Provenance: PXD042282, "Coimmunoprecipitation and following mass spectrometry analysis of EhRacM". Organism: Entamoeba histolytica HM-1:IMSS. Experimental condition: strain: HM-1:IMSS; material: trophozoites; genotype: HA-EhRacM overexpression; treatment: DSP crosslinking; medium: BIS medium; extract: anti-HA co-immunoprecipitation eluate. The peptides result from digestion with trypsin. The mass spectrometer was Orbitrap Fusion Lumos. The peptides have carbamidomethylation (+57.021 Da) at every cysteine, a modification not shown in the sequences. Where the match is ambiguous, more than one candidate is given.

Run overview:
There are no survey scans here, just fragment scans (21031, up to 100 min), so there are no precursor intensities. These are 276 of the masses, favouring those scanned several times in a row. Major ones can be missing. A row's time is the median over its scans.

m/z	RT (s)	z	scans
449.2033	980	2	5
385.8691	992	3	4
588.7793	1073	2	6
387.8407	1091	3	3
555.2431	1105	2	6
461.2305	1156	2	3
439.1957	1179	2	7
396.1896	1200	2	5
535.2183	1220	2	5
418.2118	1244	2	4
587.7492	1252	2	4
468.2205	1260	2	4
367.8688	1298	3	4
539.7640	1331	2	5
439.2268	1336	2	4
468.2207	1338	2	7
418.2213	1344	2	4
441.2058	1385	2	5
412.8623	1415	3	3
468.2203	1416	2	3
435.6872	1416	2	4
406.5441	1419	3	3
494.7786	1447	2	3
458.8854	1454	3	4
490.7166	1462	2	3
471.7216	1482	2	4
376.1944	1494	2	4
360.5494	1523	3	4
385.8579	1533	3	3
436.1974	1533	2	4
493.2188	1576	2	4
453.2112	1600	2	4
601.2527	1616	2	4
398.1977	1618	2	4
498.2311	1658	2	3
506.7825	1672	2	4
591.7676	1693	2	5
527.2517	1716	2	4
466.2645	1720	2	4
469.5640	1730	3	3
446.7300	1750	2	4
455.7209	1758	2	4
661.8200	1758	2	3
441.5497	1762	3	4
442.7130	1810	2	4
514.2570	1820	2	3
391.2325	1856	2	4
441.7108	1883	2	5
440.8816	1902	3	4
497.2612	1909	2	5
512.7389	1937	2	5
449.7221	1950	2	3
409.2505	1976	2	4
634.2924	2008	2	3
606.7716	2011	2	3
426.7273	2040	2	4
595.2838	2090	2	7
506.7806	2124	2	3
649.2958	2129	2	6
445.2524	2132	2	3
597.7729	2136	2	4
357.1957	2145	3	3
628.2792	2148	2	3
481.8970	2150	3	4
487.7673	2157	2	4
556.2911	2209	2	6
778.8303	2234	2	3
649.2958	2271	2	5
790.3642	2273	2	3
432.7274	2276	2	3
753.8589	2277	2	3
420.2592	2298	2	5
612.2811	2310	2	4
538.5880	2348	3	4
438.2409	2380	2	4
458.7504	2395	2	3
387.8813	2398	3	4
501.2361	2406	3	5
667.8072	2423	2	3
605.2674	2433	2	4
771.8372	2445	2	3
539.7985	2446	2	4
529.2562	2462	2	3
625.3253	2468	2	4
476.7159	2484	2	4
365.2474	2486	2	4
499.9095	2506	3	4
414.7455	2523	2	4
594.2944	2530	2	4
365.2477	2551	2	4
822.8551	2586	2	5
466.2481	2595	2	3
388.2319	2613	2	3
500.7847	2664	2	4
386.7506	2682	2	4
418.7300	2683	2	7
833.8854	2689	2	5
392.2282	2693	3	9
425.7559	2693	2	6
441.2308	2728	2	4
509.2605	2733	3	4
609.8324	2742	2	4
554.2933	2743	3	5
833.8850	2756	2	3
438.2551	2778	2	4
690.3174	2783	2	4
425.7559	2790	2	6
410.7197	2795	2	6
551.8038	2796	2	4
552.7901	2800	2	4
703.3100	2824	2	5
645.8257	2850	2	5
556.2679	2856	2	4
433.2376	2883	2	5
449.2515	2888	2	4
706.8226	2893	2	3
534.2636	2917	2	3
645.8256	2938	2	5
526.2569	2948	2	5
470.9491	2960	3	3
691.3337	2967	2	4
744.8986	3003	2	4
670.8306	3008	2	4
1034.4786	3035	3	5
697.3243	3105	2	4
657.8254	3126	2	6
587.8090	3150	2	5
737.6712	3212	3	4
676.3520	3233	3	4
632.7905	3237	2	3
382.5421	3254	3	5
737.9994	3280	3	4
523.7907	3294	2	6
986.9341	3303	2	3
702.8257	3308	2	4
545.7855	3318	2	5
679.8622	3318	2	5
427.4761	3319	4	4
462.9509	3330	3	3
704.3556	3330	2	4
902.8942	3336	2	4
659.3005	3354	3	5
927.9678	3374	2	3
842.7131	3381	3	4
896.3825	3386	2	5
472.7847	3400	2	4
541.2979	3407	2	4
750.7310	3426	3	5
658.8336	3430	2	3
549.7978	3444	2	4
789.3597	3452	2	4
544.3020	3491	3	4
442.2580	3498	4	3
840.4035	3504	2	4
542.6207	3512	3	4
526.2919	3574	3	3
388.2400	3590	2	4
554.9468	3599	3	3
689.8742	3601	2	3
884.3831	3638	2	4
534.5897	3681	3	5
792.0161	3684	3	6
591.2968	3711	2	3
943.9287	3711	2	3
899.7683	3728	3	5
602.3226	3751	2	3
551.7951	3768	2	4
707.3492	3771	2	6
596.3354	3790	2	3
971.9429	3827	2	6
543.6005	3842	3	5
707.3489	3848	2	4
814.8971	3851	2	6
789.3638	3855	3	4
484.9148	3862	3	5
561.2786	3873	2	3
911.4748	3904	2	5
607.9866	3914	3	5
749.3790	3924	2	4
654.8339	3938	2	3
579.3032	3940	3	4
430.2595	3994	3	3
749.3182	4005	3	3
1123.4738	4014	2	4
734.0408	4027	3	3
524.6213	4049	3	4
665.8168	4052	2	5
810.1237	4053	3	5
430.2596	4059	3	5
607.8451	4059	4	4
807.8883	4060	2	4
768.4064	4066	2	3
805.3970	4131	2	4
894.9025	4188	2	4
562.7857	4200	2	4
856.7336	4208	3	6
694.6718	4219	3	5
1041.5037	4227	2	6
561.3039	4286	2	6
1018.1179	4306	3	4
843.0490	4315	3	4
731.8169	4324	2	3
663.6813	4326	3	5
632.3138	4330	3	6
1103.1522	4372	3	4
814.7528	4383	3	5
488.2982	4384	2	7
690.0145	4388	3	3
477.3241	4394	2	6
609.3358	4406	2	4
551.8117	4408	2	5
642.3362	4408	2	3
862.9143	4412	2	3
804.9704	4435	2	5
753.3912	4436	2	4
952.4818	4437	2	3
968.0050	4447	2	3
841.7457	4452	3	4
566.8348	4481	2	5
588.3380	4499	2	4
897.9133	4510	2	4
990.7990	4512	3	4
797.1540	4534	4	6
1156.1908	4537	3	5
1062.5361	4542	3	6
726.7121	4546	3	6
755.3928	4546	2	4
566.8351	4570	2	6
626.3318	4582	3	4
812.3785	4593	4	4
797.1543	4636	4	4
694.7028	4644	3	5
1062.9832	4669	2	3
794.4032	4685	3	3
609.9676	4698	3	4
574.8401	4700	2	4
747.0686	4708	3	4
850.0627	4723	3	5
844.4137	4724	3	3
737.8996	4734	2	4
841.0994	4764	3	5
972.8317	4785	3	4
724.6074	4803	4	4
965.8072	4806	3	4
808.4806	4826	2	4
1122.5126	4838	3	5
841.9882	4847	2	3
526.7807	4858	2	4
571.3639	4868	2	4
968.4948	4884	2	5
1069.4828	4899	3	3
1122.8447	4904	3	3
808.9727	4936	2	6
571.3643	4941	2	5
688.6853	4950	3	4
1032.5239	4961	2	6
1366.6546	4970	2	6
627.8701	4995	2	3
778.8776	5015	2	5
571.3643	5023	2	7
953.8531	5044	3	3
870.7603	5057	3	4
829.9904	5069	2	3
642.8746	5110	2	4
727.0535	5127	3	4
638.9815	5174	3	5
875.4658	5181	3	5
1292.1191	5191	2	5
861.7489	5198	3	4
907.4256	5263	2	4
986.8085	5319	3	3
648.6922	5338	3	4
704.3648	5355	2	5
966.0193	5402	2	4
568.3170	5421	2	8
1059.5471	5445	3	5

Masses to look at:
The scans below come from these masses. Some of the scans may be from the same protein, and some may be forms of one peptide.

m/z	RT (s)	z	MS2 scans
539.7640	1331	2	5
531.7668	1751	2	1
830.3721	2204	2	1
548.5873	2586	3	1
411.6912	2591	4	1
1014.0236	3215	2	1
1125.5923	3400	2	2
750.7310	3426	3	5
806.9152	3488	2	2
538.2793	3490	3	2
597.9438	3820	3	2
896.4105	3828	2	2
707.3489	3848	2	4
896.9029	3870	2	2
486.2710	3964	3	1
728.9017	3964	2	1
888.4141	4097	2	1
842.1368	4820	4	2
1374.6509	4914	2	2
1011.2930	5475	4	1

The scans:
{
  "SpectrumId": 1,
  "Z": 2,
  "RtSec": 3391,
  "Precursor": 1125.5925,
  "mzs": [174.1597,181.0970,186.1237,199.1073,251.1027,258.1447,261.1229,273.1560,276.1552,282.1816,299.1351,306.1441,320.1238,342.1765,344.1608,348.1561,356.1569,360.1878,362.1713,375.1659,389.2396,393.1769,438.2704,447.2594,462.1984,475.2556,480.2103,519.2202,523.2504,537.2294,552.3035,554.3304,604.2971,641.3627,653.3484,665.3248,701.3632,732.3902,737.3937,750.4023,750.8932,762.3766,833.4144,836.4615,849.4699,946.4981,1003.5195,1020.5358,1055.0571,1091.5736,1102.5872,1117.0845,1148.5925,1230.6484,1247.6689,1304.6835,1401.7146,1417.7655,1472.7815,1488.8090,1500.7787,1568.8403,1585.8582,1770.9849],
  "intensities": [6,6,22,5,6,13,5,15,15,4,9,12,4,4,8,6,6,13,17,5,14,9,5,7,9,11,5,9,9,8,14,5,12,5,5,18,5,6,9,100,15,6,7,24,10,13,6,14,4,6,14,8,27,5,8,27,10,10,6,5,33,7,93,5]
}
Fragment assignments: y2 276.1552 | y3 389.2396 | y4 552.3035 | y5 653.3484 | y6 750.4023 | y7 849.4699 | y9 1020.5358 | y10 1091.5736 | y11 1148.5925 | y12 1247.6689 | y13 1304.6835 | y14 1417.7655 | y15 1488.8090 | y16 1585.8582 | y18 1770.9849 | b3 306.1441 | b4 393.1769 | b5 480.2103 | b6 537.2294 | b7 665.3248 | b8 762.3766 | b9 833.4144 | b10 946.4981 | b11 1003.5195 | b12 1102.5872 | b14 1230.6484 | b16 1401.7146 | b16^2 701.3632 | b17 1500.7787 | b17^2 750.8932 | y2-18 258.1447 | y6-18 732.3902 | y16-17 1568.8403 | b4-18 375.1659 | b5-18 462.1984 | b6-18 519.2202 | a17 1472.7815 | p-17^2 1117.0845 | int. PT-18 181.0970 | int. GK 186.1237 | int. PT 199.1073 | int. YS 251.1027 | int. SGK 273.1560 | int. PAL 282.1816 | int. AGNV 342.1765 | int. PTY-18 344.1608 | int. SSGK 360.1878 | int. PTY 362.1713 | int. PALGV 438.2704 | int. PTYI 475.2556 | int. PTYIE 604.2971
Candidates: {"AAYSSGKPALGVGAGNVPTYIEK": "99%"}
Protein: Aldehyde-alcohol dehydrogenase 2 (ADH2, Q24803)

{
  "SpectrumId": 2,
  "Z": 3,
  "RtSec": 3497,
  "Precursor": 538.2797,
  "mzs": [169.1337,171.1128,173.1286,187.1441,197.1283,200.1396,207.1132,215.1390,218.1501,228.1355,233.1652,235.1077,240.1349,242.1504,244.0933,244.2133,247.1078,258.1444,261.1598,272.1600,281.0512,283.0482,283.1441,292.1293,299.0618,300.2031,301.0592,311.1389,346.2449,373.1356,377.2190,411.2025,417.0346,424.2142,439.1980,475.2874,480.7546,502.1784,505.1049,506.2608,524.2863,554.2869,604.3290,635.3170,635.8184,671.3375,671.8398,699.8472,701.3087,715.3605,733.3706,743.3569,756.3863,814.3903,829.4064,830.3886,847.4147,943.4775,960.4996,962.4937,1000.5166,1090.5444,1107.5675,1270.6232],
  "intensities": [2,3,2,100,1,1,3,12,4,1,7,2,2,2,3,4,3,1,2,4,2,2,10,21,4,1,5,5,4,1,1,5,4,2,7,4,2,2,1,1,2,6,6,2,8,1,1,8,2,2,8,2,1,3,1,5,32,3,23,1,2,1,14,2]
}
Fragment assignments: y2 218.1501 | y3 346.2449 | y4 475.2874 | y5 604.3290 | y6 733.3706 | y7 847.4147 | y7^2 424.2142 | y8 960.4996 | y8^2 480.7546 | y9 1107.5675 | y9^2 554.2869 | y10 1270.6232 | y10^2 635.8184 | y11^2 671.3375 | y12^2 699.8472 | y13^2 756.3863 | b2 215.1390 | b3 272.1600 | b5 506.2608 | y2-18 200.1396 | y6-18 715.3605 | y7-18 829.4064 | y7-17 830.3886 | y8-17 943.4775 | y9-17 1090.5444 | b2-18 197.1283 | b6-18 635.3170 | a2 187.1441 | int. LG 171.1128 | int. AY-28 207.1132 | int. IN 228.1355 | int. FI-28 233.1652 | int. AY 235.1077 | int. EK-18 240.1349 | int. LGA 242.1504 | int. NE 244.0933 | int. EK 258.1444 | int. FI 261.1598 | int. YF-28 283.1441 | int. GAY 292.1293 | int. YF 311.1389 | int. NEE 373.1356 | int. GAYF 439.1980 | int. NEEE 502.1784 | y11^2+i 671.8398
Candidates: {"TLGAYFINEEEKAK": "99%"}
Protein: Aldehyde-alcohol dehydrogenase 2 (ADH2, Q24803)

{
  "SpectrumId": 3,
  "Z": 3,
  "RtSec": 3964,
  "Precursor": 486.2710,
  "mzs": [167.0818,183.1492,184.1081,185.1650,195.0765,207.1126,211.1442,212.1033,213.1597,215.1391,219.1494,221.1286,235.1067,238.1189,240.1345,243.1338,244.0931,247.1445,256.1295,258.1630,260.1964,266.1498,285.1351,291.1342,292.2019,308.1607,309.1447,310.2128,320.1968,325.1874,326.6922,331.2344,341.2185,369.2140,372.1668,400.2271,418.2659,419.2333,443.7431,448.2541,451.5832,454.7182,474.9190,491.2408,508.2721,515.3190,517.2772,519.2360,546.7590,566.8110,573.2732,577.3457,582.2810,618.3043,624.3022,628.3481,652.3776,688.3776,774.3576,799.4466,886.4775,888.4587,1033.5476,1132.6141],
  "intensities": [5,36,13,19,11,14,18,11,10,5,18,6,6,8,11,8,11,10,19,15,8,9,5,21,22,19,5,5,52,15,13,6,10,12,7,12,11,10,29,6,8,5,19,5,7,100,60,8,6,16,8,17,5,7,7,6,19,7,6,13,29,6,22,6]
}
Fragment assignments: y2 260.1964 | y3 331.2344 | y4 418.2659 | y5 515.3190 | y5^2 258.1630 | y6 652.3776 | y6^2 326.6922 | y7 799.4466 | y7^2 400.2271 | y8 886.4775 | y8^2 443.7431 | y9 1033.5476 | y9^2 517.2772 | y10 1132.6141 | y10^2 566.8110 | y12^3 448.2541 | b2 212.1033 | b3 325.1874 | y9-18^2 508.2721 | b2-17 195.0765 | b3-17 308.1607 | a2 184.1081 | int. PI-28 183.1492 | int. IV-28 185.1650 | int. FS-28 207.1126 | int. PI 211.1442 | int. IV 213.1597 | int. VF-28 219.1494 | int. FS 235.1067 | int. PSA-18 238.1189 | int. VF 247.1445 | int. PSA 256.1295 | int. FH 285.1351 | int. PIV 310.2128 | int. PSAL 369.2140 | int. SFH 372.1668 | int. FSFH 519.2360
Candidates: {"NPIVFSFHPSALK": "99%"}
Protein: Aldehyde-alcohol dehydrogenase 2 (ADH2, Q24803)

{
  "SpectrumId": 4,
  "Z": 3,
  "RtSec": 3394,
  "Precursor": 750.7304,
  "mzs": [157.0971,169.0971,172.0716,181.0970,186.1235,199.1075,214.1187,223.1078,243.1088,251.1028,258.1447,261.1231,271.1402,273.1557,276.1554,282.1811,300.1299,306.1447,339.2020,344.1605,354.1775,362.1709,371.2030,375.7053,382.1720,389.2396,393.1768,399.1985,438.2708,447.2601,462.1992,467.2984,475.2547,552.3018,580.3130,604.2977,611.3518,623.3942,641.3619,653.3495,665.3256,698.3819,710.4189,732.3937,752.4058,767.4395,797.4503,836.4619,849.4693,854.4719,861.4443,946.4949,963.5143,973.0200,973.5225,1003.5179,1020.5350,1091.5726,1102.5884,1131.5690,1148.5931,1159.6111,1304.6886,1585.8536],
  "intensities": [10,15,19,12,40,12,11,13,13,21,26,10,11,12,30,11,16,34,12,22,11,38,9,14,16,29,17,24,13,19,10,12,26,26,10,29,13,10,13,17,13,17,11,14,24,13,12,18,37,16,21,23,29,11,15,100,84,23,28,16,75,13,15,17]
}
The same neutral mass as scan 1, at another charge and at about the same time. Shared peaks include scan 1's y4, y5, y7, y9, y10, y11, y13 and y16.
Fragment assignments: y2 276.1554 | y3 389.2396 | y4 552.3018 | y5 653.3495 | y6^2 375.7053 | y7 849.4693 | y8 963.5143 | y9 1020.5350 | y10 1091.5726 | y11 1148.5931 | y13 1304.6886 | y16 1585.8536 | y20^2 973.0200 | b3 306.1447 | b4 393.1768 | b7 665.3256 | b10 946.4949 | b11 1003.5179 | b12 1102.5884 | b13 1159.6111 | b13^2 580.3130 | y2-18 258.1447 | y6-18 732.3937 | y11-17 1131.5690 | b5-18 462.1992 | int. GV 157.0971 | int. PA 169.0971 | int. GN 172.0716 | int. PT-18 181.0970 | int. GK 186.1235 | int. PT 199.1075 | int. NV 214.1187 | int. YS-28 223.1078 | int. AGN 243.1088 | int. YS 251.1028 | int. GNV 271.1402 | int. SGK 273.1557 | int. PAL 282.1811 | int. GAGN 300.1299 | int. PALG 339.2020 | int. PTY-18 344.1605 | int. PTY 362.1709 | int. PALGV 438.2708 | int. PTYI 475.2547 | int. PTYIE 604.2977 | y20^2+i 973.5225
Candidates: {"AAYSSGKPALGVGAGNVPTYIEK": "99%"}
Protein: Aldehyde-alcohol dehydrogenase 2 (ADH2, Q24803)

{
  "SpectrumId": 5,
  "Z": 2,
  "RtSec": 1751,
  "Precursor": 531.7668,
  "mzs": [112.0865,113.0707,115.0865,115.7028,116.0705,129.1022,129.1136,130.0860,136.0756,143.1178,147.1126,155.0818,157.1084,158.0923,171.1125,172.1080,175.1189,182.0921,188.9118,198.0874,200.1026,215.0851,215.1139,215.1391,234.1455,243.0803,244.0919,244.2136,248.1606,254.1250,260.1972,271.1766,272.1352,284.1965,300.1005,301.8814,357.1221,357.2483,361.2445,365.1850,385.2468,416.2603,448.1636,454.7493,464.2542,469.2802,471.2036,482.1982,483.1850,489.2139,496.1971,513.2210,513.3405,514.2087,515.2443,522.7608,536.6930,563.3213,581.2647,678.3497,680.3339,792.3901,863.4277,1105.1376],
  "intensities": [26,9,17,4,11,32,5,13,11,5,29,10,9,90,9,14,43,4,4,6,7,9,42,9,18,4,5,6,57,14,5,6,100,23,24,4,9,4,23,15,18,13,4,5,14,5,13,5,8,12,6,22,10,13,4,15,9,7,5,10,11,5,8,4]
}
Fragment assignments: y1 147.1126 | y2 234.1455 | y3 365.1850 | y4 464.2542 | y5 563.3213 | y6 678.3497 | y7 792.3901 | y8 863.4277 | b2 200.1026 | y1-18 129.1022 | y1-17 130.0860 | b2-18 182.0921 | b5-18 482.1982 | b5-17 483.1850 | b6-18 581.2647 | b7-18 680.3339 | a2 172.1080 | p-18^2 522.7608
Candidates: {"QAANDVVMSK": "99%"}
Protein: Aldehyde-alcohol dehydrogenase 2 (ADH2, Q24803)

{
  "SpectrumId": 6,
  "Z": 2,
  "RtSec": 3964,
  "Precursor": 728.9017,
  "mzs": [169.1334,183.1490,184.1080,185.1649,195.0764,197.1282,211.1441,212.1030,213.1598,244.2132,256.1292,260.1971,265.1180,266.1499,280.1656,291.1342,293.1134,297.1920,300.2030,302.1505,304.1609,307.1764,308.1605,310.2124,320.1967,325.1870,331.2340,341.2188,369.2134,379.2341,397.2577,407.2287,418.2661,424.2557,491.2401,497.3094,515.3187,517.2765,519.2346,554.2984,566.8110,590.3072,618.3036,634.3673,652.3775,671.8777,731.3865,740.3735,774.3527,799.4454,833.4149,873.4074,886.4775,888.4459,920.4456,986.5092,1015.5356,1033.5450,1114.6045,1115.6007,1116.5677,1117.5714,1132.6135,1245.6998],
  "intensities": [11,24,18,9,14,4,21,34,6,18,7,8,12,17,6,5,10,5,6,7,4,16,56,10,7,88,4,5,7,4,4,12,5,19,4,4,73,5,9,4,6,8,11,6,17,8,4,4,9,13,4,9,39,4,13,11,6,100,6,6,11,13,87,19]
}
Same neutral mass as scan 3, in a different charge state and at about the same time. The peaks in common include scan 3's y5, y6, y7, y8, y9, y9^2, y10 and y10^2.
Fragment assignments: y2 260.1971 | y3 331.2340 | y4 418.2661 | y5 515.3187 | y6 652.3775 | y7 799.4454 | y8 886.4775 | y9 1033.5450 | y9^2 517.2765 | y10 1132.6135 | y10^2 566.8110 | y11 1245.6998 | y12^2 671.8777 | b2 212.1030 | b3 325.1870 | b4 424.2557 | y5-18 497.3094 | y6-18 634.3673 | y9-18 1015.5356 | y10-18 1114.6045 | b2-17 195.0764 | b3-18 307.1764 | b3-17 308.1605 | b4-17 407.2287 | b5-17 554.2984 | a2 184.1080 | a3 297.1920 | int. PI-28 183.1490 | int. IV-28 185.1649 | int. PI 211.1441 | int. IV 213.1598 | int. PSA 256.1292 | int. PIV 310.2124 | int. PSAL 369.2134 | int. FSFH 519.2346 | y10-18+i 1115.6007
Candidates: {"NPIVFSFHPSALK": "99%"}
Protein: Aldehyde-alcohol dehydrogenase 2 (ADH2, Q24803)
Apparently also in the isolation window: YENPFGISSAPVSGTYDHLK [z=3] - b2 293.1134 | y3 397.2577 | y7 833.4149 | y8 920.4456 | y10 1116.5677

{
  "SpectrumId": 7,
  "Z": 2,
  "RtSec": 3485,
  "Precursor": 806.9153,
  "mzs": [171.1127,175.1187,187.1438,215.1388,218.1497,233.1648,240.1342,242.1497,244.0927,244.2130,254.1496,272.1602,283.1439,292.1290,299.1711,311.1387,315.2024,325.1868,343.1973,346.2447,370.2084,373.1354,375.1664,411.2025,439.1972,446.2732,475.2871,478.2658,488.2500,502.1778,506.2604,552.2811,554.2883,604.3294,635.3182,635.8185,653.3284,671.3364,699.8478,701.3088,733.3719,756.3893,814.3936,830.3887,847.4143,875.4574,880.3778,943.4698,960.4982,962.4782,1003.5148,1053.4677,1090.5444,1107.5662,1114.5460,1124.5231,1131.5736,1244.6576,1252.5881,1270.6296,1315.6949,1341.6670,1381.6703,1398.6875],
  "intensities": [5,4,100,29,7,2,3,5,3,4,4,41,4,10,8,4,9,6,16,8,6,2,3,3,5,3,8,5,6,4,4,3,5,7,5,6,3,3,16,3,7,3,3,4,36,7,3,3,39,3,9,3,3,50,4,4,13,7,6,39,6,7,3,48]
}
The same neutral mass as scan 2, at another charge and at about the same time. Shared peaks include scan 2's y8, y9, y9^2, y10, y10^2, y11^2, y12^2 and y13^2.
Fragment assignments: y2 218.1497 | y3 346.2447 | y4 475.2871 | y5 604.3294 | y6 733.3719 | y7 847.4143 | y8 960.4982 | y9 1107.5662 | y9^2 554.2883 | y10 1270.6296 | y10^2 635.8185 | y11 1341.6670 | y11^2 671.3364 | y12 1398.6875 | y12^2 699.8478 | y13^2 756.3893 | b2 215.1388 | b3 272.1602 | b4 343.1973 | b5 506.2604 | b6 653.3284 | y7-17 830.3887 | y8-17 943.4698 | y9-17 1090.5444 | y12-17 1381.6703 | b3-18 254.1496 | b4-18 325.1868 | b5-18 488.2500 | b6-18 635.3182 | a2 187.1438 | a4 315.2024 | a5 478.2658 | int. LG 171.1127 | int. LGA 242.1497 | int. NE 244.0927 | int. YF-28 283.1439 | int. GAY 292.1290 | int. YF 311.1387 | int. NEE 373.1354 | int. GAYF 439.1972 | int. NEEE 502.1778
Candidates: {"TLGAYFINEEEKAK": "99%"}
Protein: Aldehyde-alcohol dehydrogenase 2 (ADH2, Q24803)

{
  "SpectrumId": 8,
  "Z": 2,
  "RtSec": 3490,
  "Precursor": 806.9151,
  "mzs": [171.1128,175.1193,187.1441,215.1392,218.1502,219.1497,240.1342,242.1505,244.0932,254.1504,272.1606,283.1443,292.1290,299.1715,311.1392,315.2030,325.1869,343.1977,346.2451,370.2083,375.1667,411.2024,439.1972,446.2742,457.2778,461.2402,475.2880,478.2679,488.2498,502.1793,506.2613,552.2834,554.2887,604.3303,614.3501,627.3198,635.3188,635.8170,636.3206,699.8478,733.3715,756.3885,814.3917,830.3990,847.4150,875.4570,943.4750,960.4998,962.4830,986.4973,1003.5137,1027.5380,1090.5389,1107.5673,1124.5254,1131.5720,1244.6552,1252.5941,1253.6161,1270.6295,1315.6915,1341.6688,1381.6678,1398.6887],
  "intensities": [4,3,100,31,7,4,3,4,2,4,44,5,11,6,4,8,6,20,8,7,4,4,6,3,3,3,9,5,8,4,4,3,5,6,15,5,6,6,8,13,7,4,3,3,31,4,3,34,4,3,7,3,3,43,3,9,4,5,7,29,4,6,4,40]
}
The same precursor as scan 7 and at about the same time. Recurring here: scan 7's y9, y9^2, y10, y10^2, y11, y12, y12^2 and y13^2.
Fragment assignments: y2 218.1502 | y3 346.2451 | y4 475.2880 | y5 604.3303 | y6 733.3715 | y7 847.4150 | y8 960.4998 | y9 1107.5673 | y9^2 554.2887 | y10 1270.6295 | y10^2 635.8170 | y11 1341.6688 | y12 1398.6887 | y12^2 699.8478 | y13^2 756.3885 | b2 215.1392 | b3 272.1606 | b4 343.1977 | b5 506.2613 | y4-18 457.2778 | y8-17 943.4750 | y9-17 1090.5389 | y10-17 1253.6161 | y12-17 1381.6678 | b3-18 254.1504 | b4-18 325.1869 | b5-18 488.2498 | b6-18 635.3188 | a2 187.1441 | a4 315.2030 | a5 478.2679 | int. LG 171.1128 | int. LGA 242.1505 | int. NE 244.0932 | int. YF-28 283.1443 | int. GAY 292.1290 | int. YF 311.1392 | int. GAYF 439.1972 | int. NEEE 502.1793 | y10^2+i 636.3206
Candidates: {"TLGAYFINEEEKAK": "99%"}
Protein: Aldehyde-alcohol dehydrogenase 2 (ADH2, Q24803)

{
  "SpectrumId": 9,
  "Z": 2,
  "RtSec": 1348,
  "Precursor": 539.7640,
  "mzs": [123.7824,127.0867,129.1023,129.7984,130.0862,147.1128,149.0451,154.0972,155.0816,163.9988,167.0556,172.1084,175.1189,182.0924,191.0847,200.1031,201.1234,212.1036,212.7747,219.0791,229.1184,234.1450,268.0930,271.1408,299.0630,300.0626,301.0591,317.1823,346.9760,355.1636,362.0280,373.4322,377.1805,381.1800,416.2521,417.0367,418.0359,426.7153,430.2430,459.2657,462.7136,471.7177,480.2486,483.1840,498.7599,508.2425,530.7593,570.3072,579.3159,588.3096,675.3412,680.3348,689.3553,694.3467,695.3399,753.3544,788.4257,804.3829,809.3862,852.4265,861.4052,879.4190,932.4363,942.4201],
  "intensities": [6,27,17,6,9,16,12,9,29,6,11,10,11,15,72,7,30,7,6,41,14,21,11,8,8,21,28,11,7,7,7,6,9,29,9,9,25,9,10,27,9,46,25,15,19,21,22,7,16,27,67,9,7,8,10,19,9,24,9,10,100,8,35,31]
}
Against scan 5, the neutral mass is about 15.99 Da heavier. The peaks in common include scan 5's b2, y1 and y2. Shifted by that mass: scan 5's y3 to 381.1800, y4 to 480.2486, y5 to 579.3159, y6 to 694.3467, y8 to 879.4190.
Fragment assignments: y1 147.1128 | y2 234.1450 | y3 381.1800 | y4 480.2486 | y5 579.3159 | y6 694.3467 | y8 879.4190 | b2 200.1031 | b3 271.1408 | y1-18 129.1023 | y1-17 130.0862 | y3-64 317.1823 | y4-64 416.2521 | y8-18 861.4052 | b2-18 182.0924 | b5-17 483.1840 | b7-18 680.3348 | a2 172.1084 | p-18^2 530.7593
Candidates: {"QAANDVVM(+15.99)SK": "99%"}
Protein: Aldehyde-alcohol dehydrogenase 2 (ADH2, Q24803)
Apparently also in the isolation window: M(+15.99)AGESEGNLR [z=2] - y1 175.1189 | b2 219.0791 | y4 459.2657 | y5 588.3096 | y6 675.3412 | y7 804.3829

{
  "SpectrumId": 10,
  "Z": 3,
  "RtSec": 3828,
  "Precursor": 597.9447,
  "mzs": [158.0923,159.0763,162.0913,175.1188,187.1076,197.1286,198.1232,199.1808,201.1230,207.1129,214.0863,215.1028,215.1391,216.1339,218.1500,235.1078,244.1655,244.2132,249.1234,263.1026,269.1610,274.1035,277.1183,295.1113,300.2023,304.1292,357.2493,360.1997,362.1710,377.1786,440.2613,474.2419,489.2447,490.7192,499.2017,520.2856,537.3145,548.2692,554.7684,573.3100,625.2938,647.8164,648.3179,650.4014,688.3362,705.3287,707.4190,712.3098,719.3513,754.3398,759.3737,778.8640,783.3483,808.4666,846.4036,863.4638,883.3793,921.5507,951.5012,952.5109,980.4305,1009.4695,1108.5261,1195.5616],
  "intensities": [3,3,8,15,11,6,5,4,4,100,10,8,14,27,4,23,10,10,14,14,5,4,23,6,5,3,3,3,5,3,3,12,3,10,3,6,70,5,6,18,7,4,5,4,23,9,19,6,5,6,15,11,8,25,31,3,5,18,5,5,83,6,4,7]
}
Fragment assignments: y1 175.1188 | y3 360.1997 | y4 474.2419 | y5 573.3100 | y6 688.3362 | y7 759.3737 | y8 846.4036 | y9 1009.4695 | b2 295.1113 | b4 499.2017 | b6 712.3098 | b7 783.3483 | y1-17 158.0923 | b6-64 648.3179 | b7-64 719.3513
Candidates: {"FM(+15.99)FGVNAYSADVNNAR": "99%"}
Protein: Aldehyde-alcohol dehydrogenase 2 (ADH2, Q24803)

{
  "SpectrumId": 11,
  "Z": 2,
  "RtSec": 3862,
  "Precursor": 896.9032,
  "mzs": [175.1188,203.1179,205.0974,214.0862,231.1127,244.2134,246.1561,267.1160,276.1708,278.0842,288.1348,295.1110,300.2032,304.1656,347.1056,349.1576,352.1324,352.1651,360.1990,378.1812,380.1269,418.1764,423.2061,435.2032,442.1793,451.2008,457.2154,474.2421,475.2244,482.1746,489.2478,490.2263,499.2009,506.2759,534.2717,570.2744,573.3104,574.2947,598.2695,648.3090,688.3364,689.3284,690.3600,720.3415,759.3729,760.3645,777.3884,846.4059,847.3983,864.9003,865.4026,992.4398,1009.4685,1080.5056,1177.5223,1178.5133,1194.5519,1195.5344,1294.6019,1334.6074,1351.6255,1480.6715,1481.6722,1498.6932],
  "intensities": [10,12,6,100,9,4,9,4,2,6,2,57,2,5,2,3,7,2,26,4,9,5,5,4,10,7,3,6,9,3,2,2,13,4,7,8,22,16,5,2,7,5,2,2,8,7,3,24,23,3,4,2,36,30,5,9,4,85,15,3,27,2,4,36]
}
Against scan 10, this peptide measures about 0.98 Da heavier. Recurring here: scan 10's y1, y3, y4, y5, y6, y7, y8 and y9.
Fragment assignments: y1 175.1188 | y2 246.1561 | y3 360.1990 | y4 474.2421 | y5 573.3104 | y6 688.3364 | y7 759.3729 | y8 846.4059 | y9 1009.4685 | y10 1080.5056 | y11 1195.5344 | y12 1294.6019 | y13 1351.6255 | y14 1498.6932 | b2 295.1110 | b3 442.1793 | b4 499.2009 | b5 598.2695 | y4-17 457.2154 | y9-17 992.4398 | y11-18 1177.5223 | y11-17 1178.5133 | y13-17 1334.6074 | y14-18 1480.6715 | y14-17 1481.6722 | b2-64 231.1127 | b3-64 378.1812 | b4-64 435.2032 | b5-64 534.2717 | a2 267.1160 | a5 570.2744 | p-64^2 864.9003 | int. FG 205.0974 | int. FGV 304.1656 | int. M(+15.99)FG 352.1324 | int. M(+15.99)FGV 451.2008 | p-64^2+i 865.4026
Candidates: {"FM(+15.99)FGVN(+0.98)AYSADVNNAR": "99%"}
Protein: Aldehyde-alcohol dehydrogenase 2 (ADH2, Q24803)

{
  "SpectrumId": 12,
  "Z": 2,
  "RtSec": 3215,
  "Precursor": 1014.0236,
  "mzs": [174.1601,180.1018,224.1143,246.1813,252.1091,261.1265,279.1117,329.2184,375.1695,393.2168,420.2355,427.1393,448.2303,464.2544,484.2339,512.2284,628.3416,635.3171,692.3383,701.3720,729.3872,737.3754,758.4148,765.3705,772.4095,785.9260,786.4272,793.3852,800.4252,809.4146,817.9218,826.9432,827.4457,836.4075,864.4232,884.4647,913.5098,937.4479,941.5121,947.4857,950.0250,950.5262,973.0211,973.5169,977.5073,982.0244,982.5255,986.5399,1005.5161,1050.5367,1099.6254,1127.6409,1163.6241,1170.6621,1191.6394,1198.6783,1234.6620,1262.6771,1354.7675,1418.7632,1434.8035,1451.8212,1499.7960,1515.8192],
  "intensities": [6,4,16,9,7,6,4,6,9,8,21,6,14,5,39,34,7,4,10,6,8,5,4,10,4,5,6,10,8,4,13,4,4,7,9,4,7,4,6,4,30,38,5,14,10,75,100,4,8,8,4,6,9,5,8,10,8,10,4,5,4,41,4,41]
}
Fragment assignments: y2 246.1813 | y3 393.2168 | y4 464.2544 | y6 635.3171 | y7 692.3383 | y8 793.3852 | y9 864.4232 | y10 977.5073 | y12 1191.6394 | y13 1262.6771 | y15 1418.7632 | y16 1515.8192 | y16^2 758.4148 | y17^2 826.9432 | b2 261.1265 | b3 375.1695 | b4 512.2284 | b7 765.3705 | b8 836.4075 | b9 937.4479 | b10 1050.5367 | b11 1163.6241 | b12 1234.6620 | b17^2 817.9218 | y3-64 329.2184 | y7-64 628.3416 | y8-64 729.3872 | y9-64 800.4252 | y10-64 913.5098 | y12-64 1127.6409 | y13-64 1198.6783 | y15-64 1354.7675 | y15-17^2 701.3720 | y16-64 1451.8212 | b4-64 448.2303 | b8-64 772.4095 | b10-64 986.5399 | b11-64 1099.6254 | b12-64 1170.6621 | b16-64 1499.7960 | a4 484.2339 | a7 737.3754 | p-64^2 982.0244 | p-17^2 1005.5161 | y17^2+i 827.4457 | p-64^2+i 982.5255
Candidates: {"LM(+15.99)NHPGVATILATGGNAM(+15.99)VK": "99%"}
Protein: Aldehyde-alcohol dehydrogenase 2 (ADH2, Q24803)

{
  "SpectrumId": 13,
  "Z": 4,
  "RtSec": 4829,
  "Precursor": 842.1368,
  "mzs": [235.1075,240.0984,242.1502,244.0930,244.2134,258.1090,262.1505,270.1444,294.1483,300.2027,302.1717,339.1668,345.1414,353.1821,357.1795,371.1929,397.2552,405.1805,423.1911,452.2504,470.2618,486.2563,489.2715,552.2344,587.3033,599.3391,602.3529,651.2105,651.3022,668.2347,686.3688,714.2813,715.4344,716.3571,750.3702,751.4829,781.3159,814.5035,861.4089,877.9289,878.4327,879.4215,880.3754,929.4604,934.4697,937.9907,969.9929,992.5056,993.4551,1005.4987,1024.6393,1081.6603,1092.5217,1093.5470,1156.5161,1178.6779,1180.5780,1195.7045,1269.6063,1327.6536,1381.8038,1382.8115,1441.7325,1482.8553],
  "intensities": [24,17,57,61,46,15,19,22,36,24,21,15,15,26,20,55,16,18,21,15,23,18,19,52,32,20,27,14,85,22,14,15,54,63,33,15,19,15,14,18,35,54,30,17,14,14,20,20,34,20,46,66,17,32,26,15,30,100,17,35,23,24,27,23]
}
Fragment assignments: y2 294.1483 | y3 423.1911 | y4 552.2344 | y5 651.3022 | y6 750.3702 | y7 878.4327 | y8 993.4551 | y9 1156.5161 | y10 1269.6063 | y14^2 877.9289 | y15^2 934.4697 | y16^2 969.9929 | b2 235.1075 | b6 668.2347 | b7 781.3159 | y3-18 405.1805 | y5-64 587.3033 | y6-64 686.3688 | y7-17 861.4089 | y8-64 929.4604 | y9-64 1092.5217 | y16-64^2 937.9907 | b6-17 651.2105 | int. SEQ 345.1414 | int. IDKE 486.2563
Candidates: {"SFDNGM(+15.99)ICASEQAAIIDKEIYDQVVEEM(+15.99)K": "99%"}
Protein: Aldehyde-alcohol dehydrogenase 2 (ADH2, Q24803)
Apparently also in the isolation window: TVTSVNGPLVILDNIK [z=2] - b3 302.1717 | y5 602.3529 | y6 715.4344 | y7 814.5035 | y9 1024.6393 | y10 1081.6603 | y11 1195.7045 | y13 1381.8038 | y14 1482.8553

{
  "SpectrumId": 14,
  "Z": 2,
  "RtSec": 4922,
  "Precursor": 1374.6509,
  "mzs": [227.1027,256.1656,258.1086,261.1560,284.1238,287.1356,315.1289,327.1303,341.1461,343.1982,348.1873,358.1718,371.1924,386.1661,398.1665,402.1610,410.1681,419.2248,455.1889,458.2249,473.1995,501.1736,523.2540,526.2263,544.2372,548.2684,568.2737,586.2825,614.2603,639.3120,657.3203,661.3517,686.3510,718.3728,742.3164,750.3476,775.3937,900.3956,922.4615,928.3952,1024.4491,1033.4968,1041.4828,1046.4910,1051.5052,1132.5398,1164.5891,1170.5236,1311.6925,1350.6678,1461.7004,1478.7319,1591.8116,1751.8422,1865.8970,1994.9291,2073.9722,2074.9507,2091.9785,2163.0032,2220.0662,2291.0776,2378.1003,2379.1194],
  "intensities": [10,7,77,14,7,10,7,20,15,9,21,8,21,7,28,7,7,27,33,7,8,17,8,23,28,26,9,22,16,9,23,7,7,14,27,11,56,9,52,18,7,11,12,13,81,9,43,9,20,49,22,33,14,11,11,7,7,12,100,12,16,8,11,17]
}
Fragment assignments: y2 261.1560 | y3 348.1873 | y4 419.2248 | y5 548.2684 | y6 661.3517 | y7 718.3728 | y8 775.3937 | y9 922.4615 | y10 1051.5052 | y11 1164.5891 | y12 1350.6678 | y13 1478.7319 | y14 1591.8116 | y15 1751.8422 | y16 1865.8970 | y17 1994.9291 | y18 2091.9785 | y18^2 1046.4910 | y19 2163.0032 | y21 2291.0776 | y22 2378.1003 | b3 258.1086 | b4 371.1924 | b5 458.2249 | b7 586.2825 | b8 657.3203 | y10-18 1033.4968 | y13-17 1461.7004 | y18-18 2073.9722 | y18-17 2074.9507 | b7-18 568.2737 | b8-18 639.3120 | a4 343.1982 | int. PE 227.1027 | int. AAI 256.1656 | int. SAGA 287.1356 | int. PEN 341.1461 | int. EASN 402.1610 | int. PENC 501.1736 | int. PENCI 614.2603 | int. PENCIQ 742.3164 | y22+i 2379.1194
Candidates: {"DAAISAGAPENCIQWIEFGGIEASNK": "99%"}
Protein: Aldehyde-alcohol dehydrogenase 2 (ADH2, Q24803)

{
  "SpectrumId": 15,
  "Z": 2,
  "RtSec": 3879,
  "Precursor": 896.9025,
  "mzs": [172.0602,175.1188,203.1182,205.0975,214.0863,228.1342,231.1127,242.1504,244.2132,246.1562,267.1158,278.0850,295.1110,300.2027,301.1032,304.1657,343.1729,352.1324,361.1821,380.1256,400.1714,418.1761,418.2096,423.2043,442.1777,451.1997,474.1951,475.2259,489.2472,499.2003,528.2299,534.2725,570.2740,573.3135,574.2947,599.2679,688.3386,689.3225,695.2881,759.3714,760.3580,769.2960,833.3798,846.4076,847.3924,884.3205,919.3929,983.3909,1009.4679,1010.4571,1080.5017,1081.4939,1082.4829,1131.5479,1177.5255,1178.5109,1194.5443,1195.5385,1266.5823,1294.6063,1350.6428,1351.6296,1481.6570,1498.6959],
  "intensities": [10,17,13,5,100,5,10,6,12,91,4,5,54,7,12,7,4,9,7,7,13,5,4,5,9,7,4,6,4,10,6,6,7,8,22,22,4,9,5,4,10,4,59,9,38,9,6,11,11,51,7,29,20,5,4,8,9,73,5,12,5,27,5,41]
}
Same precursor as scan 11 and at about the same time. A modification may sit on another residue here, which would move the fragments between the two sites. The peaks in common include scan 11's b3, b4, y1, y2, y11, y12, y13 and y14.
Fragment assignments: y1 175.1188 | y2 246.1562 | y3 361.1821 | y4 475.2259 | y5 574.2947 | y6 689.3225 | y7 760.3580 | y8 847.3924 | y9 1010.4571 | y10 1081.4939 | y11 1195.5385 | y12 1294.6063 | y13 1351.6296 | y14 1498.6959 | b2 295.1110 | b3 442.1777 | b4 499.2003 | y3-18 343.1729 | y11-18 1177.5255 | y11-17 1178.5109 | y14-17 1481.6570 | b2-64 231.1127 | b5-64 534.2725 | b6-17 695.2881 | a2 267.1158 | int. FG 205.0975 | int. FGV 304.1657 | int. M(+15.99)FG 352.1324 | int. FGVN 418.2096 | int. M(+15.99)FGV 451.1997
Candidates: {"FM(+15.99)FGVNAYSADVNN(+0.98)AR": "98%"}
Protein: Aldehyde-alcohol dehydrogenase 2 (ADH2, Q24803)

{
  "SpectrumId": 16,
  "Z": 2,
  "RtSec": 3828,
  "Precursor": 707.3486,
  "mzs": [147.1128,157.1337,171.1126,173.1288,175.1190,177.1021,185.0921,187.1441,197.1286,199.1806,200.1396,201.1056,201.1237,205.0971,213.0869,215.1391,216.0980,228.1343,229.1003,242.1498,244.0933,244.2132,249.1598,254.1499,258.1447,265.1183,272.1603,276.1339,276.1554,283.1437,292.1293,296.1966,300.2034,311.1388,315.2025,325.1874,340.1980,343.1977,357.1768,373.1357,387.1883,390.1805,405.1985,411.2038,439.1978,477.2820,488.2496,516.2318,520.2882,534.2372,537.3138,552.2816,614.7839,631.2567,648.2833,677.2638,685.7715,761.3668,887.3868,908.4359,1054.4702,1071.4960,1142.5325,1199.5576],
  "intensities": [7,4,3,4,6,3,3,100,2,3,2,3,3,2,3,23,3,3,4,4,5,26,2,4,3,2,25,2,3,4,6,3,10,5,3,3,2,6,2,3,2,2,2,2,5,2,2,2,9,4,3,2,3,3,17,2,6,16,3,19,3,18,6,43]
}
Compared with scan 8, the neutral mass is about 199.13 Da lighter. Recurring here: scan 8's b2, b3 and b4. Moved by the same mass: that scan's y3 to 147.1128 (y1 here), y4 to 276.1554 (y2 here), y5 to 405.1985 (y3 here), y6 to 534.2372 (y4 here), y7 to 648.2833 (y5 here).
Fragment assignments: y1 147.1128 | y2 276.1554 | y3 405.1985 | y4 534.2372 | y5 648.2833 | y6 761.3668 | y7 908.4359 | y8 1071.4960 | y9 1142.5325 | y10 1199.5576 | b2 215.1391 | b3 272.1603 | b4 343.1977 | y2-18 258.1447 | y3-18 387.1883 | y4-18 516.2318 | y5-17 631.2567 | y8-17 1054.4702 | b2-18 197.1286 | b3-18 254.1499 | b4-18 325.1874 | b5-18 488.2496 | a2 187.1441 | a4 315.2025 | int. LG 171.1126 | int. IN-28 200.1396 | int. NE-28 216.0980 | int. IN 228.1343 | int. LGA 242.1498 | int. NE 244.0933 | int. YF-28 283.1437 | int. GAY 292.1293 | int. YF 311.1388 | int. INE 357.1768 | int. NEE 373.1357 | int. GAYF 439.1978
Candidates: {"TLGAYFINEEEK": "99%"}
Protein: Aldehyde-alcohol dehydrogenase 2 (ADH2, Q24803)

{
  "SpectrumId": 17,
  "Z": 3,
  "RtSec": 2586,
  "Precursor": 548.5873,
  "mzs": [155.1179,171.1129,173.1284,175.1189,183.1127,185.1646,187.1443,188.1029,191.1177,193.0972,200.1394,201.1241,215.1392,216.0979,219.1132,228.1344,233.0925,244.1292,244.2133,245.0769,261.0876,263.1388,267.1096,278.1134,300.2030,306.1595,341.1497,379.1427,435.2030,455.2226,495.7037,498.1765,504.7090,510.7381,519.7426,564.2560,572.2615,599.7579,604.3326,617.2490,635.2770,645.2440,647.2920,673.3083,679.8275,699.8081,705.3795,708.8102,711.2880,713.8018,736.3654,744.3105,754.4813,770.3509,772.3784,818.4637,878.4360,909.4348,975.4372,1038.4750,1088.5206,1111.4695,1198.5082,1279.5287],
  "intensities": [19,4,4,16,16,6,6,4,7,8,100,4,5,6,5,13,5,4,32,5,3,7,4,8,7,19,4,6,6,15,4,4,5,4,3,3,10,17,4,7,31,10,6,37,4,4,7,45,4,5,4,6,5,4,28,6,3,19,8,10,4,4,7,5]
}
Fragment assignments: y1 175.1189 | y2 306.1595 | y3 435.2030 | y4 572.2615 | y5 673.3083 | y6 772.3784 | y7 909.4348 | y7^2 455.2226 | y8 1038.4750 | y8^2 519.7426 | y9 1198.5082 | y9^2 599.7579 | y10^2 635.2770 | y11^2 708.8102 | b2 228.1344 | y8-18^2 510.7381 | y11-18^2 699.8081 | a2 200.1394 | int. VT-28 173.1284 | int. VT-18 183.1127 | int. FA-28 191.1177 | int. VT 201.1241 | int. FA 219.1132 | int. EH 267.1096 | int. FAC 379.1427 | int. ACEH 498.1765
Candidates: {"NIFACEHVTHEMR": "99%"}
Protein: Aldehyde-alcohol dehydrogenase 2 (ADH2, Q24803)

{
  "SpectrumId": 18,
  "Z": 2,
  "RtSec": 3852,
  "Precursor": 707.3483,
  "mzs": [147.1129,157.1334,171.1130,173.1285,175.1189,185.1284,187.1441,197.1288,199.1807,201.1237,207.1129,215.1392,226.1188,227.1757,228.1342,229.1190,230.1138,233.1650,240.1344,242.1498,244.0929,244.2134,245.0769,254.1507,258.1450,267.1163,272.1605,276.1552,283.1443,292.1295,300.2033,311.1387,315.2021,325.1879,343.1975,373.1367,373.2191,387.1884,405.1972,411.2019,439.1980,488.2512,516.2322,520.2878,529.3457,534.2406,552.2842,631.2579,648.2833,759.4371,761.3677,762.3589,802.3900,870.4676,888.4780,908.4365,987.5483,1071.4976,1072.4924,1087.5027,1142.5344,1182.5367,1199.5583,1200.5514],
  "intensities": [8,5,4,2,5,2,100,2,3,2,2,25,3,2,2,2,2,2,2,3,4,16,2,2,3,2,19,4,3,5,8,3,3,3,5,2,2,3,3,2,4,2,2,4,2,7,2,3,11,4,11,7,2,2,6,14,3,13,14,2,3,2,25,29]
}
The same precursor as scan 16 and at about the same time. Recurring here: that scan's y3, y4, y5, y6, y7, y8, y9 and y10.
Fragment assignments: y1 147.1129 | y2 276.1552 | y3 405.1972 | y4 534.2406 | y5 648.2833 | y6 761.3677 | y7 908.4365 | y8 1071.4976 | y9 1142.5344 | y10 1199.5583 | b2 215.1392 | b3 272.1605 | b4 343.1975 | y2-18 258.1450 | y3-18 387.1884 | y4-18 516.2322 | y5-17 631.2579 | y10-17 1182.5367 | b2-18 197.1288 | b3-18 254.1507 | b4-18 325.1879 | b5-18 488.2512 | a2 187.1441 | a4 315.2021 | int. LG 171.1130 | int. IN 228.1342 | int. LGA 242.1498 | int. NE 244.0929 | int. YF-28 283.1443 | int. GAY 292.1295 | int. YF 311.1387 | int. NEE 373.1367 | int. GAYF 439.1980 | y8+i 1072.4924 | y10+i 1200.5514
Candidates: {"TLGAYFINEEEK": "99%"}
Protein: Aldehyde-alcohol dehydrogenase 2 (ADH2, Q24803)

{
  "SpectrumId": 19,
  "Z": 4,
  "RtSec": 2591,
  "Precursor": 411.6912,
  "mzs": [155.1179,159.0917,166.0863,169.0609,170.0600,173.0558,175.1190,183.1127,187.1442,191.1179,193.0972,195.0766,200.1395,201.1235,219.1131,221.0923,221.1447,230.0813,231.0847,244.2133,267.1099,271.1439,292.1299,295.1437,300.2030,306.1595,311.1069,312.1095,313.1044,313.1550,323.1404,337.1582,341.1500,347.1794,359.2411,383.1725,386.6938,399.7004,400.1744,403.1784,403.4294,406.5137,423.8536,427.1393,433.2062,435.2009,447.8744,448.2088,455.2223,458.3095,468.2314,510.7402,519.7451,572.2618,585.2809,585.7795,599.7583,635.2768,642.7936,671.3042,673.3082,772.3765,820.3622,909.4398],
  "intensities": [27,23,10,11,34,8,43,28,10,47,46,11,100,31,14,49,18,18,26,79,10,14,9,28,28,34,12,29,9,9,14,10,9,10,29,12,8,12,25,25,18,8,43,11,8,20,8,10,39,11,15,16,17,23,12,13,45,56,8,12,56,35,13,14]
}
Same neutral mass as scan 17, at another charge and at about the same time. The peaks in common include scan 17's y4, y5, y6, y7, y7^2, y8^2, y9^2 and y10^2.
Fragment assignments: y1 175.1190 | y2 306.1595 | y3 435.2009 | y4 572.2618 | y5 673.3082 | y5^2 337.1582 | y6 772.3765 | y6^2 386.6938 | y7 909.4398 | y7^2 455.2223 | y8^2 519.7451 | y9^2 599.7583 | y9^3 400.1744 | y10^2 635.2768 | y10^3 423.8536 | y8-18^2 510.7402 | a2 200.1395 | int. CEH 427.1393
Candidates: {"NIFACEHVTHEMR": "99%"}
Protein: Aldehyde-alcohol dehydrogenase 2 (ADH2, Q24803)

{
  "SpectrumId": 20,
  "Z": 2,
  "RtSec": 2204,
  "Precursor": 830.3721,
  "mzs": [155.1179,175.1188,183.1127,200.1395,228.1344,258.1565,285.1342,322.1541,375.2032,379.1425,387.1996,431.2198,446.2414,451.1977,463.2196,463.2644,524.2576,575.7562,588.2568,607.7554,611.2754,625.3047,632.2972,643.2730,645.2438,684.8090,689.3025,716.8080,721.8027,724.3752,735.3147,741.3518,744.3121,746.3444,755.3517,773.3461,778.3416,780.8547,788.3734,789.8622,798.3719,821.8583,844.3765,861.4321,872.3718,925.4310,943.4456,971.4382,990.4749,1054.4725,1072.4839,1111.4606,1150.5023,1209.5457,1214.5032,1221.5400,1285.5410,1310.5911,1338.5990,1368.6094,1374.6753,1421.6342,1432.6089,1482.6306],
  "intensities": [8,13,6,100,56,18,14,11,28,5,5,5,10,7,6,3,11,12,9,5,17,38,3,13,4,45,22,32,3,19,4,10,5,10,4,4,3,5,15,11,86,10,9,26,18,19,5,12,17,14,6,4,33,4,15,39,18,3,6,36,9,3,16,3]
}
Compared with scan 17, the neutral mass is about 15.99 Da heavier. Shared peaks include that scan's b2 and y1. Moved by the same mass: that scan's y2 to 322.1541, y3 to 451.1977, y4 to 588.2568, y5 to 689.3025, y6 to 788.3734.
Fragment assignments: y1 175.1188 | y2 322.1541 | y3 451.1977 | y4 588.2568 | y5 689.3025 | y6 788.3734 | y7 925.4310 | y7^2 463.2196 | y8 1054.4725 | y9 1214.5032 | y9^2 607.7554 | y10 1285.5410 | y10^2 643.2730 | y11 1432.6089 | y11^2 716.8080 | y12^2 773.3461 | b2 228.1344 | b3 375.2032 | b4 446.2414 | b6 735.3147 | b7 872.3718 | b8 971.4382 | b9 1072.4839 | b10 1209.5457 | b11 1338.5990 | y2-64 258.1565 | y3-64 387.1996 | y4-64 524.2576 | y5-64 625.3047 | y6-64 724.3752 | y7-64 861.4321 | y7-64^2 431.2198 | y8-64 990.4749 | y9-64 1150.5023 | y9-64^2 575.7562 | y10-64 1221.5400 | y10-64^2 611.2754 | y11-64 1368.6094 | y11-64^2 684.8090 | y12-64^2 741.3518 | b12-64 1421.6342 | a2 200.1395 | a7 844.3765 | a8 943.4456 | a11 1310.5911 | p-64^2 798.3719 | p-17^2 821.8583 | int. FAC 379.1425
Candidates: {"NIFACEHVTHEM(+15.99)R": "99%"}
Protein: Aldehyde-alcohol dehydrogenase 2 (ADH2, Q24803)

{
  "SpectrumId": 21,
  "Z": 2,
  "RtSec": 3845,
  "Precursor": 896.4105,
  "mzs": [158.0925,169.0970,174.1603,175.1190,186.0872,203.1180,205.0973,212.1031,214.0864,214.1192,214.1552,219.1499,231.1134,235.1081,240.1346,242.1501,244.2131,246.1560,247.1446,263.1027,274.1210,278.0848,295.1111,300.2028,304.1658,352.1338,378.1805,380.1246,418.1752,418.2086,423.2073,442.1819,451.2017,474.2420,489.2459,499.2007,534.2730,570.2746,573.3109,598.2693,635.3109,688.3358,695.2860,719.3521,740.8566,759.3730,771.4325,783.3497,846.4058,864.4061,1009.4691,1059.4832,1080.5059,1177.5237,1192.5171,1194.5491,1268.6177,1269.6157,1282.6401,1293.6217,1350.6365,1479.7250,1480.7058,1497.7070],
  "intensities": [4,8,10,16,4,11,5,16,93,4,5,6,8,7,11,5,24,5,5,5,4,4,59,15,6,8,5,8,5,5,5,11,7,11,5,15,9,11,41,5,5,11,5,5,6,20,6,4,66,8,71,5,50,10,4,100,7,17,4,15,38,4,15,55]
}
Same neutral mass as scan 10, in a different charge state and at about the same time. Shared peaks include scan 10's b7, y1, y4, y5, y6, y7, y8 and y9.
Fragment assignments: y1 175.1190 | y2 246.1560 | y4 474.2420 | y5 573.3109 | y6 688.3358 | y7 759.3730 | y8 846.4058 | y9 1009.4691 | y10 1080.5059 | y11 1194.5491 | y12 1293.6217 | y13 1350.6365 | y14 1497.7070 | b2 295.1111 | b3 442.1819 | b4 499.2007 | b5 598.2693 | b7 783.3497 | y1-17 158.0925 | y11-17 1177.5237 | b2-64 231.1134 | b3-64 378.1805 | b5-64 534.2730 | b6-17 695.2860 | b7-64 719.3521 | a5 570.2746 | p-64^2 864.4061 | int. NA 186.0872 | int. FG 205.0973 | int. VN 214.1192 | int. AY 235.1081 | int. FGV 304.1658 | int. M(+15.99)FG 352.1338 | int. FGVN 418.2086 | int. M(+15.99)FGV 451.2017
Candidates: {"FM(+15.99)FGVNAYSADVNNAR": "99%"}
Protein: Aldehyde-alcohol dehydrogenase 2 (ADH2, Q24803)

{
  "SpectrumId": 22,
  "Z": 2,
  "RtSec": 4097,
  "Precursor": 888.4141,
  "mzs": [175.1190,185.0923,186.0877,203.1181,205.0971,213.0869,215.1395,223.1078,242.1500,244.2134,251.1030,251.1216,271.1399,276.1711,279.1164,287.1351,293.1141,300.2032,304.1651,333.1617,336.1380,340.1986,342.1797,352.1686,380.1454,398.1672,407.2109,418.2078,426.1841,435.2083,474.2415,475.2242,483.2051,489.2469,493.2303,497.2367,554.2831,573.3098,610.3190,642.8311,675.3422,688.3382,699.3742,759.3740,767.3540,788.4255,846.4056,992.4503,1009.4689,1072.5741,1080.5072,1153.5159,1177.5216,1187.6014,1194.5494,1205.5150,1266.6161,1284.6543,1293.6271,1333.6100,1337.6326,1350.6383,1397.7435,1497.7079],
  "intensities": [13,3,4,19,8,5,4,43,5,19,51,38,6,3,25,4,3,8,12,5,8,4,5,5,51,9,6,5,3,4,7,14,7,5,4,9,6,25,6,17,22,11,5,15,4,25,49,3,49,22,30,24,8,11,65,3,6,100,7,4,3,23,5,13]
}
Compared with scan 21, the neutral mass is about 15.99 Da lighter. Recurring here: that scan's y7, y8, y9, y10, y11, y12, y13 and y14. Shifted by that mass: that scan's b2 to 279.1164, b3 to 426.1841, b4 to 483.2051, b7 to 767.3540.
Fragment assignments: y1 175.1190 | y4 474.2415 | y5 573.3098 | y6 688.3382 | y7 759.3740 | y8 846.4056 | y9 1009.4689 | y10 1080.5072 | y11 1194.5494 | y12 1293.6271 | y13 1350.6383 | y14 1497.7079 | b2 279.1164 | b3 426.1841 | b4 483.2051 | b7 767.3540 | y9-17 992.4503 | y11-17 1177.5216 | y13-17 1333.6100 | a2 251.1216 | int. NA 186.0877 | int. FG 205.0971 | int. GVN 271.1399 | int. FGV 304.1651 | int. MFG 336.1380 | int. GVNA 342.1797 | int. FGVN 418.2078 | int. MFGV 435.2083
Candidates: {"FMFGVNAYSADVNNAR": "99%"}
Protein: Aldehyde-alcohol dehydrogenase 2 (ADH2, Q24803)
Apparently also in the isolation window: SYELPDGQVITVGNER [z=2] - b2 251.1030 | b3 380.1454 | y4 475.2242 | b4 493.2303 | y6 675.3422 | y7 788.4255 | y10 1072.5741 | y11 1187.6014 | y12 1284.6543 | y13 1397.7435

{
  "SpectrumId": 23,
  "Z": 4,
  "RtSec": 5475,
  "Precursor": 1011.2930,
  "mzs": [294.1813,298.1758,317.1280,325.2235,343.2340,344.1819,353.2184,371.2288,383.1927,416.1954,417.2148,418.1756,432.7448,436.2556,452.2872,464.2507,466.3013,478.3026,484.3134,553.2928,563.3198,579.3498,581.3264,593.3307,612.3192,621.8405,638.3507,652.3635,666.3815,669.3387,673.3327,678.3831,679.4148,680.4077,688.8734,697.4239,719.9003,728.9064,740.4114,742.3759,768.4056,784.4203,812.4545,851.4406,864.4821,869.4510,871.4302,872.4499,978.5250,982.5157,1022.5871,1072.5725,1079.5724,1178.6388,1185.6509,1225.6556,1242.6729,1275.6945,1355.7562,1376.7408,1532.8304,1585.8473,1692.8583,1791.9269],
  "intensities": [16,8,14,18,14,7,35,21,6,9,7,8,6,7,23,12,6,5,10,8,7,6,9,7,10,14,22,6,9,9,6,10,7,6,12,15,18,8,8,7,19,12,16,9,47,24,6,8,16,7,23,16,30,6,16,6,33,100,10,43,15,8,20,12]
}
Fragment assignments: y2 294.1813 | y4 478.3026 | y5 579.3498 | y6 666.3815 | y8 864.4821 | y8^2 432.7448 | y9 978.5250 | y10 1079.5724 | y11 1178.6388 | y12 1275.6945 | y12^2 638.3507 | y13 1376.7408 | y13^2 688.8734 | y15 1532.8304 | y16 1692.8583 | y17 1791.9269 | y21^2 1072.5725 | b4 371.2288 | b5 484.3134 | b7 697.4239 | b8 812.4545 | b10 1022.5871 | b11 1185.6509 | b12 1242.6729 | b13 1355.7562 | b15 1585.8473 | b4-18 353.2184 | b5-18 466.3013 | b6-17 581.3264 | b7-18 679.4148 | b12-17 1225.6556 | a4 343.2340 | int. VTP 298.1758 | int. VCG 317.1280 | int. ITE 344.1819 | int. EPVG 383.1927 | int. GVVC 416.1954 | int. CGVT 418.1756 | int. PVGVV 452.2872 | int. PVGVVC 612.3192
Candidates: {"TVGIINVDPLYGITEIAEPVGVVCGVTPVTNPTSTAIFK": "99%"}
Protein: Aldehyde-alcohol dehydrogenase 2 (ADH2, Q24803)

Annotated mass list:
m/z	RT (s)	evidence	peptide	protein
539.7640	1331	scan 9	QAANDVVM(+15.99)SK	ADH2
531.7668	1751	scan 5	QAANDVVMSK	ADH2
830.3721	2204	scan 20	NIFACEHVTHEM(+15.99)R	ADH2
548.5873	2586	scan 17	NIFACEHVTHEMR	ADH2
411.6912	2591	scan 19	NIFACEHVTHEMR	ADH2
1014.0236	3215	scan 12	LM(+15.99)NHPGVATILATGGNAM(+15.99)VK	ADH2
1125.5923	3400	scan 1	AAYSSGKPALGVGAGNVPTYIEK	ADH2
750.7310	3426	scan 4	AAYSSGKPALGVGAGNVPTYIEK	ADH2
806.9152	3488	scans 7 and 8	TLGAYFINEEEKAK	ADH2
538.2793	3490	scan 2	TLGAYFINEEEKAK	ADH2
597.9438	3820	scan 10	FM(+15.99)FGVNAYSADVNNAR	ADH2
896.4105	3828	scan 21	FM(+15.99)FGVNAYSADVNNAR	ADH2
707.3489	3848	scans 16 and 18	TLGAYFINEEEK	ADH2
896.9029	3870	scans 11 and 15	FM(+15.99)FGVN(+0.98)AYSADVNNAR	ADH2
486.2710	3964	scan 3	NPIVFSFHPSALK	ADH2
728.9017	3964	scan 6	NPIVFSFHPSALK	ADH2
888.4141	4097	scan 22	FMFGVNAYSADVNNAR	ADH2
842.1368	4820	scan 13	SFDNGM(+15.99)ICASEQAAIIDKEIYDQVVEEM(+15.99)K	ADH2
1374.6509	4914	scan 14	DAAISAGAPENCIQWIEFGGIEASNK	ADH2
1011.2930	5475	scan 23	TVGIINVDPLYGITEIAEPVGVVCGVTPVTNPTSTAIFK	ADH2

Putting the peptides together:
- Scans 1, 2, 3, 4, 5, 6, 7, 8, 9, 10, 11, 12, 13, 14, 15, 16, 17, 18, 19, 20, 21, 22 and 23: 11 peptides of Aldehyde-alcohol dehydrogenase 2 (ADH2, Q24803). These scans cover residues 75-87, 91-129, 138-150, 161-229, 235-287 and 291-306 of its 870 residues.